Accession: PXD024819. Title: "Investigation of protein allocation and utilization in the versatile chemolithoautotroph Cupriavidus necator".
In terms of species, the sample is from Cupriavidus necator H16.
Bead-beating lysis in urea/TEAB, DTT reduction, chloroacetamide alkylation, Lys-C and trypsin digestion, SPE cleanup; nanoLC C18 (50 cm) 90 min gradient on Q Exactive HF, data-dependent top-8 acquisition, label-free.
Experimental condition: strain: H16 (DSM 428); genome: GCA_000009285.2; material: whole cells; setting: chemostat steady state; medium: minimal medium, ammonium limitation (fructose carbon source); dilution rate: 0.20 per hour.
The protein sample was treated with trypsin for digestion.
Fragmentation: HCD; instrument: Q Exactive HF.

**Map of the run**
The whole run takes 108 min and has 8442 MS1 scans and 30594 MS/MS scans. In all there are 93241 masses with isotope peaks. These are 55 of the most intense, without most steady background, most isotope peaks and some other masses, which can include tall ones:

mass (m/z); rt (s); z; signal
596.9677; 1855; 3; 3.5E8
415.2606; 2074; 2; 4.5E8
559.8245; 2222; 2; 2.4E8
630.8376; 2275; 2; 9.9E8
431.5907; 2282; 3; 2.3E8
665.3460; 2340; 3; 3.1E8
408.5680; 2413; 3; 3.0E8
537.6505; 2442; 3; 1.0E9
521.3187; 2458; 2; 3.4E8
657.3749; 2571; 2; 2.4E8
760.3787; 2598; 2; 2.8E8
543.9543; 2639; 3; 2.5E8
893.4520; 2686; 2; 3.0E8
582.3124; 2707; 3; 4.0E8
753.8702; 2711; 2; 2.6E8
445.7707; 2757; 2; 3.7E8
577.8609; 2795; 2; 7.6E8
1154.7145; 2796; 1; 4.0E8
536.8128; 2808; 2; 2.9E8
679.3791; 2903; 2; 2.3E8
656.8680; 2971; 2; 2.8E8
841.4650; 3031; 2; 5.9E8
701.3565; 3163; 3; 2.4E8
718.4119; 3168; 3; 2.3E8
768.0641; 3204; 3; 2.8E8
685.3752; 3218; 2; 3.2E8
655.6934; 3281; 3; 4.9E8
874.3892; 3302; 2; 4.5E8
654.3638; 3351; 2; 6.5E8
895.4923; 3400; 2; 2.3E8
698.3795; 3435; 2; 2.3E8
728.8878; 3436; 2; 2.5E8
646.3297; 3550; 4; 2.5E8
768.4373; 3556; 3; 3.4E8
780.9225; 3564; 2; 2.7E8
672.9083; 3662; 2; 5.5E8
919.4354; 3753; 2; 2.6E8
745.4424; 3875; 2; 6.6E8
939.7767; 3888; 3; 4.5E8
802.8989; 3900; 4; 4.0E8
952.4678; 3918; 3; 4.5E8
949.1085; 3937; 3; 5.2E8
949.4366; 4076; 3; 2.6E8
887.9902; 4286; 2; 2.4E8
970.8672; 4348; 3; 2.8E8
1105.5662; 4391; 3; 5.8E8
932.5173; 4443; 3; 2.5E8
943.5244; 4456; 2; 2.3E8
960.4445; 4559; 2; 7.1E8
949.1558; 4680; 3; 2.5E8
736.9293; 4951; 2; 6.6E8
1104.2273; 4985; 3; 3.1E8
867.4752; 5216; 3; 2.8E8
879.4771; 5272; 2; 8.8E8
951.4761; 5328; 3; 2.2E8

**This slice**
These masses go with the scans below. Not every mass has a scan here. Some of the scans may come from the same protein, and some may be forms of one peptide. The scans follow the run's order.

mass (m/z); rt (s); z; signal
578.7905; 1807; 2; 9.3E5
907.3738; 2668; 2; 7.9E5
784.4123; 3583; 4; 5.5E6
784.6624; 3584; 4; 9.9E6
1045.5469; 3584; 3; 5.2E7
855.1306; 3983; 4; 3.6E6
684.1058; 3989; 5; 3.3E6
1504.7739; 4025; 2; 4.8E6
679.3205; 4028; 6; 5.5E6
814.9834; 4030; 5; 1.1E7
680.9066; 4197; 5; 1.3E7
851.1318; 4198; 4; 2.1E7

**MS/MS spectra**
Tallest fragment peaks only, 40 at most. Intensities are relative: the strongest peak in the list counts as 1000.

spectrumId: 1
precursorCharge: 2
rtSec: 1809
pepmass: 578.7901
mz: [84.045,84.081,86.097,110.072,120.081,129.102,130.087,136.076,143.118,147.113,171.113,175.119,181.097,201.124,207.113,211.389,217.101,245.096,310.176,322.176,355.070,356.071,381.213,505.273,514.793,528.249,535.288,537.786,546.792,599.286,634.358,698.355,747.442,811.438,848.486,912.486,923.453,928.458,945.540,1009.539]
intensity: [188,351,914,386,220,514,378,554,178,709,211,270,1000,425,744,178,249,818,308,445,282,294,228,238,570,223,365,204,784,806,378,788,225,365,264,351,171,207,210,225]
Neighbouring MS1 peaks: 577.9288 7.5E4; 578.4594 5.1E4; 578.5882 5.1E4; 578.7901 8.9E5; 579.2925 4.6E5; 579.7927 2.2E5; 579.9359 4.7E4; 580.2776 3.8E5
Explained peaks: immonium K-NH3 (84.081) | immonium L/I (86.097) | y1-H2O (129.102) | y1-NH3 (130.087) | immonium Y (136.076) | internal-VA-CO (143.118) | y1 (147.113) | internal-VA (171.113) | b2-CH4SO (181.097) | a2 (217.101) | b2 (245.096) | y2 (310.176) | y3 (381.213) | y9²⁺ (505.273) | y4 (528.249) | y5-CH4SO (535.288) | p-CH4SO²⁺ (546.792) | y5 (599.286) | y6-CH4SO (634.358) | y6 (698.355) | y7-CH4SO (747.442) | y7 (811.438) | y8-CH4SO (848.486) | y8 (912.486) | y9-CH4SO (945.540) | y9 (1009.539)
Peptide call: M(ox)PTLVAM(ox)AYK (firm, 99%)

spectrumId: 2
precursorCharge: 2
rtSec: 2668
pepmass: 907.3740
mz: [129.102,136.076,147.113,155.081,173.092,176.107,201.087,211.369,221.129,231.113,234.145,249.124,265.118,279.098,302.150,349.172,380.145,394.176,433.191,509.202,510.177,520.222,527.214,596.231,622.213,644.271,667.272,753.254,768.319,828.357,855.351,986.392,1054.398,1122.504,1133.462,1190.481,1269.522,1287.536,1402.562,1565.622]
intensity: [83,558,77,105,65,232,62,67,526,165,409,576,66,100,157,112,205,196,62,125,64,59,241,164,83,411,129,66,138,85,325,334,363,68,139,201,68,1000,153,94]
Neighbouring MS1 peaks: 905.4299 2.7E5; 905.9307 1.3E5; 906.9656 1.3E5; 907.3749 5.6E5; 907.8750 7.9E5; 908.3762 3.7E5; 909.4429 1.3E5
Explained peaks: y1-H2O (129.102) | immonium Y (136.076) | y1 (147.113) | internal-PG (155.081) | internal-TA (173.092) | a2 (221.129) | b2-H2O (231.113) | y2 (234.145) | b2 (249.124) | internal-TY (265.118) | internal-YD (279.098) | internal-PGF (302.150) | y3 (349.172) | internal-TYD (380.145) | b3-H2O (394.176) | internal-PGFM (433.191) | y4 (509.202) | internal-PGFMS (520.222) | b4 (527.214) | y5 (596.231) | y12²⁺ (644.271) | y6 (667.272) | y7 (768.319) | b7 (828.357) | y8 (855.351) | y9 (986.392) | y10 (1133.462) | y11 (1190.481) | y12-H2O (1269.522) | y12 (1287.536) | y13 (1402.562) | y14 (1565.622)
Peptide call: FTYDPGFMSTASC(cam)N(deam)SK (firm, 99%)

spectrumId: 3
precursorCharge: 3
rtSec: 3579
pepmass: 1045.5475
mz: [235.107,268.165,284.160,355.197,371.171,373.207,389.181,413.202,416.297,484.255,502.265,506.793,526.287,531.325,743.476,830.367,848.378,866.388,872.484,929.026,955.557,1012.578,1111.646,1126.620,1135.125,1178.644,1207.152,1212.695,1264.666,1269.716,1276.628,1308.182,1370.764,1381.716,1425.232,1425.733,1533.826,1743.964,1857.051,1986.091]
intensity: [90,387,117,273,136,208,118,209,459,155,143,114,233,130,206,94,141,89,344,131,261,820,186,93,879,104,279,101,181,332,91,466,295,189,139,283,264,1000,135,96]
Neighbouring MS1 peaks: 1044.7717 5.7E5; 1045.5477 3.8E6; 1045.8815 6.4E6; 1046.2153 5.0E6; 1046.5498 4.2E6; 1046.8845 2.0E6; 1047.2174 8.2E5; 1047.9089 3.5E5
Explained peaks: internal-SF (235.107) | b3-H2O (268.165) | internal-PSV (284.160) | b4-H2O (355.197) | b4 (373.207) | internal-PSVE (413.202) | y3 (416.297) | b5-H2O (502.265) | y9²⁺ (506.793) | internal-PSVEL (526.287) | y4 (531.325) | y6 (743.476) | b9-H2O (848.378) | b9 (866.388) | y16²⁺ (872.484) | y17²⁺ (929.026) | y8 (955.557) | y9 (1012.578) | y10 (1111.646) | y21-NH3²⁺ (1126.620) | y21²⁺ (1135.125) | y22²⁺ (1178.644) | y23²⁺ (1207.152) | y11 (1212.695) | y24²⁺ (1264.666) | y12 (1269.716) | y25²⁺ (1308.182) | y13 (1370.764) | y26²⁺ (1381.716) | y27²⁺ (1425.232) | y27²⁺ iso1 (1425.733) | y14 (1533.826) | y16 (1743.964) | y17 (1857.051) | y18 (1986.091)
Peptide call: ATLSFSDGSPSVELPIYTGTVGPDVIDIRK (firm, 99%)

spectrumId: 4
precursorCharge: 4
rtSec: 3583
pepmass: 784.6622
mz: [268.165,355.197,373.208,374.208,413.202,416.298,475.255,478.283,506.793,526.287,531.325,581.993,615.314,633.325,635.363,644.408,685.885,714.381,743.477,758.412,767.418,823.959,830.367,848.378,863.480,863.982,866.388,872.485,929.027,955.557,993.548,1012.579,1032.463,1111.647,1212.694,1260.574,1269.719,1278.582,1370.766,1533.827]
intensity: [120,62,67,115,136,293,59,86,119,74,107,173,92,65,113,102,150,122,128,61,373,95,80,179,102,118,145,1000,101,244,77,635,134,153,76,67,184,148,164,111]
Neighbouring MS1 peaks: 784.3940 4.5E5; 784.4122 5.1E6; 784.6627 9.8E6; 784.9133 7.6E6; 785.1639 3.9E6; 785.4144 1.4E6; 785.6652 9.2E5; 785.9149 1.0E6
Explained peaks: b3-H2O (268.165) | b4-H2O (355.197) | b4 (373.208) | internal-PIY (374.208) | internal-PSVE (413.202) | y3 (416.298) | internal-PIYT (475.255) | y8²⁺ (478.283) | y9²⁺ (506.793) | internal-PSVEL (526.287) | y4 (531.325) | y16³⁺ (581.993) | internal-PIYTGT (633.325) | y12²⁺ (635.363) | y5 (644.408) | y13²⁺ (685.885) | y6 (743.477) | y14-H2O²⁺ (758.412) | y14²⁺ (767.418) | y15²⁺ (823.959) | b9-H2O (848.378) | y16-H2O²⁺ (863.480) | y16-H2O²⁺ iso1 (863.982) | b9 (866.388) | y16²⁺ (872.485) | y17²⁺ (929.027) | y8 (955.557) | y18²⁺ (993.548) | y9 (1012.579) | b11-H2O (1032.463) | y10 (1111.647) | y11 (1212.694) | b13-H2O (1260.574) | y12 (1269.719) | b13 (1278.582) | y13 (1370.766) | y14 (1533.827)
Peptide call: ATLSFSDGSPSVELPIYTGTVGPDVIDIRK with an M+1 precursor (firm, 99%)

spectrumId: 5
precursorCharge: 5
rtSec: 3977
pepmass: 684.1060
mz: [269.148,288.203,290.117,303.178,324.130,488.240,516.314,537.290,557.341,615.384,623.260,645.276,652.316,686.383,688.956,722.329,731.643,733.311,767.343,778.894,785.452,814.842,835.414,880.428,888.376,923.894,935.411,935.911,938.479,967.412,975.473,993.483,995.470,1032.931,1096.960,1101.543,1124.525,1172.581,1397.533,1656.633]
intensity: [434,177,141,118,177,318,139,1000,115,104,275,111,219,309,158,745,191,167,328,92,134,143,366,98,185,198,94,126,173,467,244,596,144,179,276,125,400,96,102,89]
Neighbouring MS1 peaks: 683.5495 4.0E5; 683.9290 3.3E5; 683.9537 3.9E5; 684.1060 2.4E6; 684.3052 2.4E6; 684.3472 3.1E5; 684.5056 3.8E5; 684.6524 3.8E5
Explained peaks: y4²⁺ (269.148) | internal-TGM (290.117) | y2 (303.178) | b3 (324.130) | b10-H2O²⁺ (488.240) | y4 (537.290) | b6 (623.260) | y16³⁺ (645.276) | y5 (652.316) | y17³⁺ (688.956) | b7 (722.329) | y19³⁺ (731.643) | y12²⁺ (733.311) | y6 (767.343) | y13²⁺ (814.842) | b8 (835.414) | y7 (880.428) | y14²⁺ (888.376) | y15²⁺ (923.894) | y16-CH4SO²⁺ (935.411) | y16-CH4SO²⁺ iso1 (935.911) | y16²⁺ (967.412) | b10-H2O (975.473) | b10 (993.483) | y17²⁺ (1032.931) | y19²⁺ (1096.960) | b11 (1124.525)
Peptide call: DAHPMAVLTGMVGAMSAFYHDAM(ox)DIDDPHQR with an M+1 precursor (firm, 99%)

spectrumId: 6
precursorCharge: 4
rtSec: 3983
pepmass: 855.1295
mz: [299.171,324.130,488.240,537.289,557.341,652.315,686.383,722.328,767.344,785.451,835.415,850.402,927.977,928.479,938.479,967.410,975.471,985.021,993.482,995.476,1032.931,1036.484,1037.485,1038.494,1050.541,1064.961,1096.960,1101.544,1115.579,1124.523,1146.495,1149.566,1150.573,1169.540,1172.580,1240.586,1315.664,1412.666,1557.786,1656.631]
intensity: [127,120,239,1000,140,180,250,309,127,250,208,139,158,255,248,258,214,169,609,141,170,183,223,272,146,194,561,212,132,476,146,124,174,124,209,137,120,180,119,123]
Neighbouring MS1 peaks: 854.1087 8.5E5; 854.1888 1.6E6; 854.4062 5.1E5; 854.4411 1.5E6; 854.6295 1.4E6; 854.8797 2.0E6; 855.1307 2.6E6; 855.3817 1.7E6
Explained peaks: b3 (324.130) | b10-H2O²⁺ (488.240) | y4 (537.289) | y5 (652.315) | b7 (722.328) | y6 (767.344) | b8 (835.415) | y16²⁺ (967.410) | b10-H2O (975.471) | b10 (993.482) | y17²⁺ (1032.931) | y19-CH4SO²⁺ (1064.961) | y19²⁺ (1096.960) | b11 (1124.523) | y20²⁺ (1146.495)
Peptide call: DAHPMAVLTGMVGAMSAFYHDAM(ox)DIDDPHQR with an M+2 precursor (good, 85%)

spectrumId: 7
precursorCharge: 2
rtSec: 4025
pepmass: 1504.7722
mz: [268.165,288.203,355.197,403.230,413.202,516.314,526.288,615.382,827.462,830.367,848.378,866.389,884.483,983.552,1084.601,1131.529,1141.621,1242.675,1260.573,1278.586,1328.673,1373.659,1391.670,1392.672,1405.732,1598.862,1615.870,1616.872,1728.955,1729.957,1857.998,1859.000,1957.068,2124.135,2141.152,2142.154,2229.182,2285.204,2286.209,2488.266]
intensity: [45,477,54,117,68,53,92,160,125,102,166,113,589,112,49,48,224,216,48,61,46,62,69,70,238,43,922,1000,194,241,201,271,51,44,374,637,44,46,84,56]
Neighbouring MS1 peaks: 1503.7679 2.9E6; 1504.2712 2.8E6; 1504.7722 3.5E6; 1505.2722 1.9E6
Explained peaks: b3-H2O (268.165) | y2 (288.203) | b4-H2O (355.197) | y3 (403.230) | internal-PSVE (413.202) | y4 (516.314) | internal-PSVEL (526.288) | y5 (615.382) | y7 (827.462) | b9-H2O (848.378) | b9 (866.389) | y8 (884.483) | y9 (983.552) | y10 (1084.601) | b12-H2O (1131.529) | y11 (1141.621) | y12 (1242.675) | b13-H2O (1260.573) | b13 (1278.586) | b14-H2O (1373.659) | b14 (1391.670) | b14 iso1 (1392.672) | y13 (1405.732) | y15 (1615.870) | y15 iso1 (1616.872) | y16 (1728.955) | y16 iso1 (1729.957) | y17 (1857.998) | y17 iso1 (1859.000) | y18 (1957.068) | y20-NH3 (2124.135) | y20 (2141.152) | y20 iso1 (2142.154) | y22 (2285.204) | y22 iso1 (2286.209)
Peptide call: ATLSFSDGSPSVELPIYTGTVGPDVIDIR with an M+2 precursor (firm, 99%)

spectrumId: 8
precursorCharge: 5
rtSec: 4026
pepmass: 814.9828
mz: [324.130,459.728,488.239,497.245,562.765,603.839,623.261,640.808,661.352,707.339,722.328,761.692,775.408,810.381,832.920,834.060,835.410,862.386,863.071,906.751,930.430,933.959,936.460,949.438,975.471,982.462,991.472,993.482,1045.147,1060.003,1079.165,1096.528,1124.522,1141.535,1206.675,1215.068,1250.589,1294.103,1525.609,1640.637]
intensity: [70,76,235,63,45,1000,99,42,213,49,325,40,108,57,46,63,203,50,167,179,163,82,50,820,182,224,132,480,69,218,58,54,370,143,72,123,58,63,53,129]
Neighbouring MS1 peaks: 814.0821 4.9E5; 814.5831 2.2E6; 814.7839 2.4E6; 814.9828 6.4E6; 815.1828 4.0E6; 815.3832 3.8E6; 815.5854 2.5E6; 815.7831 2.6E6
Explained peaks: b3 (324.130) | b9-H2O²⁺ (459.728) | b10-H2O²⁺ (488.239) | b10²⁺ (497.245) | b11²⁺ (562.765) | y10²⁺ (603.839) | b6 (623.261) | b13²⁺ (640.808) | y11²⁺ (661.352) | b7 (722.328) | y13²⁺ (775.408) | y20³⁺ (810.381) | y14²⁺ (832.920) | y21³⁺ (834.060) | b8 (835.410) | y22³⁺ (863.071) | y23³⁺ (906.751) | y24³⁺ (930.430) | y16²⁺ (933.959) | b9 (936.460) | y25³⁺ (949.438) | b10-H2O (975.471) | y26³⁺ (982.462) | y17²⁺ (991.472) | b10 (993.482) | y28³⁺ (1045.147) | y18²⁺ (1060.003) | a11 (1096.528) | b11 (1124.522) | y19²⁺ (1141.535) | y10 (1206.675) | y20²⁺ (1215.068) | y21²⁺ (1250.589) | y22²⁺ (1294.103)
Peptide call: DAHPMAVLTGMVGAMSAFYHDAMDIDDPHQREISAIR with an M+2 precursor (firm, 99%)

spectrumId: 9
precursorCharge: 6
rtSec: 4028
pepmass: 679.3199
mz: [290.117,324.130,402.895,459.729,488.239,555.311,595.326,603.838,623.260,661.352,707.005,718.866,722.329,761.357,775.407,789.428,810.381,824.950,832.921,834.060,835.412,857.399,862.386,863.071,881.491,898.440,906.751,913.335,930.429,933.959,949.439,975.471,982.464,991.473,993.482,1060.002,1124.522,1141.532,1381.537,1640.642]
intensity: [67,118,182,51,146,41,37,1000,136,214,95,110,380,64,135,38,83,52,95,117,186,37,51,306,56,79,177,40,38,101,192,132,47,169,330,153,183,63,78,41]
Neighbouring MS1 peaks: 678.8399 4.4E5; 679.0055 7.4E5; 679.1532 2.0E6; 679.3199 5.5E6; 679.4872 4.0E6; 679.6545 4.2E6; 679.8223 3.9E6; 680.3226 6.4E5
Explained peaks: internal-TGM (290.117) | b3 (324.130) | y10³⁺ (402.895) | b9-H2O²⁺ (459.729) | b10-H2O²⁺ (488.239) | y9²⁺ (555.311) | y10-NH3²⁺ (595.326) | y10²⁺ (603.838) | b6 (623.260) | y11²⁺ (661.352) | y18³⁺ (707.005) | y12²⁺ (718.866) | b7 (722.329) | y19³⁺ (761.357) | y13²⁺ (775.407) | y20³⁺ (810.381) | y14²⁺ (832.921) | y21³⁺ (834.060) | b8 (835.412) | y22³⁺ (863.071) | y15²⁺ (898.440) | y23³⁺ (906.751) | y24³⁺ (930.429) | y16²⁺ (933.959) | y25³⁺ (949.439) | b10-H2O (975.471) | y26³⁺ (982.464) | y17²⁺ (991.473) | b10 (993.482) | y18²⁺ (1060.002) | b11 (1124.522) | y19²⁺ (1141.532)
Peptide call: DAHPMAVLTGMVGAMSAFYHDAMDIDDPHQREISAIR with an M+2 precursor (firm, 99%)

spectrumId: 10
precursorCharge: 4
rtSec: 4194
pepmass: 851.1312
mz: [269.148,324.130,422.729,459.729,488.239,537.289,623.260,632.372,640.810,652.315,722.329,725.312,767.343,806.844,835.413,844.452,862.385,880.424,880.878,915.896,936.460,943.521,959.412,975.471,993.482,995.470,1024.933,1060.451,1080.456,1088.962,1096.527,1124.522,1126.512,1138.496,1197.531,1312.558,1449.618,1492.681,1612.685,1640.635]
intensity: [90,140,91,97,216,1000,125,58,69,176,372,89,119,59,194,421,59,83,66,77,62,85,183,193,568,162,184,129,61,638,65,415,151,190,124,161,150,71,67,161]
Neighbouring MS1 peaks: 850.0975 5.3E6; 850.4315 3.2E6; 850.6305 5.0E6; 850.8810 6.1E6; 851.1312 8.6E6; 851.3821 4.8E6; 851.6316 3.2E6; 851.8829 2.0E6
Explained peaks: y4²⁺ (269.148) | b3 (324.130) | b9-H2O²⁺ (459.729) | b10-H2O²⁺ (488.239) | y4 (537.289) | b6 (623.260) | b13²⁺ (640.810) | y5 (652.315) | b7 (722.329) | y12²⁺ (725.312) | y6 (767.343) | y13²⁺ (806.844) | b8 (835.413) | y7 (880.424) | y15²⁺ (915.896) | b9 (936.460) | y16²⁺ (959.412) | b10-H2O (975.471) | b10 (993.482) | y17²⁺ (1024.933) | y18²⁺ (1060.451) | y19-NH3²⁺ (1080.456) | y19²⁺ (1088.962) | a11 (1096.527) | b11 (1124.522) | y20²⁺ (1138.496) | y10 (1197.531) | y11 (1312.558) | y12 (1449.618) | y13 (1612.685)
Peptide call: DAHPMAVLTGMVGAMSAFYHDAMDIDDPHQR with an M+2 precursor (firm, 99%)

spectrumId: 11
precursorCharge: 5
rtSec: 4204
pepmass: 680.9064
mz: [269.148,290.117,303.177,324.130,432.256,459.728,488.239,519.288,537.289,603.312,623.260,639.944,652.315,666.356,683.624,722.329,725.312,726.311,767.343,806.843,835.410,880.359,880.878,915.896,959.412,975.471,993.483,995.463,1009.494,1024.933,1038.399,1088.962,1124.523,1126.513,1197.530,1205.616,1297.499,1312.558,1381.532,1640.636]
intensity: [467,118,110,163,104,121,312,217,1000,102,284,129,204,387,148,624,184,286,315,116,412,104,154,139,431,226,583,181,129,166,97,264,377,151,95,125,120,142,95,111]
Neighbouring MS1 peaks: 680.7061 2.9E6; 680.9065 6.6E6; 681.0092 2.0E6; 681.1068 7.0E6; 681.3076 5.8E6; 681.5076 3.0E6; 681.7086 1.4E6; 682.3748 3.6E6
Explained peaks: y4²⁺ (269.148) | internal-TGM (290.117) | y2 (303.177) | b3 (324.130) | b9-H2O²⁺ (459.728) | b10-H2O²⁺ (488.239) | y4 (537.289) | b6 (623.260) | y16³⁺ (639.944) | y5 (652.315) | y17³⁺ (683.624) | b7 (722.329) | y12²⁺ (725.312) | y19³⁺ (726.311) | y6 (767.343) | y13²⁺ (806.843) | b8 (835.410) | y15²⁺ (915.896) | y16²⁺ (959.412) | b10-H2O (975.471) | b10 (993.483) | y8 (995.463) | y17²⁺ (1024.933) | y19²⁺ (1088.962) | b11 (1124.523) | y10 (1197.530) | y11 (1312.558)
Peptide call: DAHPMAVLTGMVGAMSAFYHDAMDIDDPHQR with an M+1 precursor (firm, 99%)

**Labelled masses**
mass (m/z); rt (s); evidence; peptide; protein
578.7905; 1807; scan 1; M(ox)PTLVAM(ox)AYK; cisY
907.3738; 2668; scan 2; FTYDPGFMSTASC(cam)N(deam)SK; cisY
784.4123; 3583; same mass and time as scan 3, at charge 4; ATLSFSDGSPSVELPIYTGTVGPDVIDIRK; cisY
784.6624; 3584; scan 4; ATLSFSDGSPSVELPIYTGTVGPDVIDIRK with an M+1 precursor; cisY
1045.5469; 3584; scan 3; ATLSFSDGSPSVELPIYTGTVGPDVIDIRK; cisY
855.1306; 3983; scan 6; DAHPMAVLTGMVGAMSAFYHDAM(ox)DIDDPHQR with an M+2 precursor; cisY
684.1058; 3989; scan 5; DAHPMAVLTGMVGAMSAFYHDAM(ox)DIDDPHQR with an M+1 precursor; cisY
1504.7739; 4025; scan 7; ATLSFSDGSPSVELPIYTGTVGPDVIDIR with an M+2 precursor; cisY
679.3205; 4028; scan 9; DAHPMAVLTGMVGAMSAFYHDAMDIDDPHQREISAIR with an M+2 precursor; cisY
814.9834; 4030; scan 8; DAHPMAVLTGMVGAMSAFYHDAMDIDDPHQREISAIR with an M+2 precursor; cisY
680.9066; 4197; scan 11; DAHPMAVLTGMVGAMSAFYHDAMDIDDPHQR with an M+1 precursor; cisY
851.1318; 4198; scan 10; DAHPMAVLTGMVGAMSAFYHDAMDIDDPHQR with an M+2 precursor; cisY

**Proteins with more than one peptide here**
- Scans 1, 2, 3, 4, 5, 6, 7, 8, 9, 10 and 11: 6 peptides of Citrate synthase (cisY, Q0K8G2). These scans cover residues 8-37, 45-60, 132-168 and 173-182 of its 433 residues.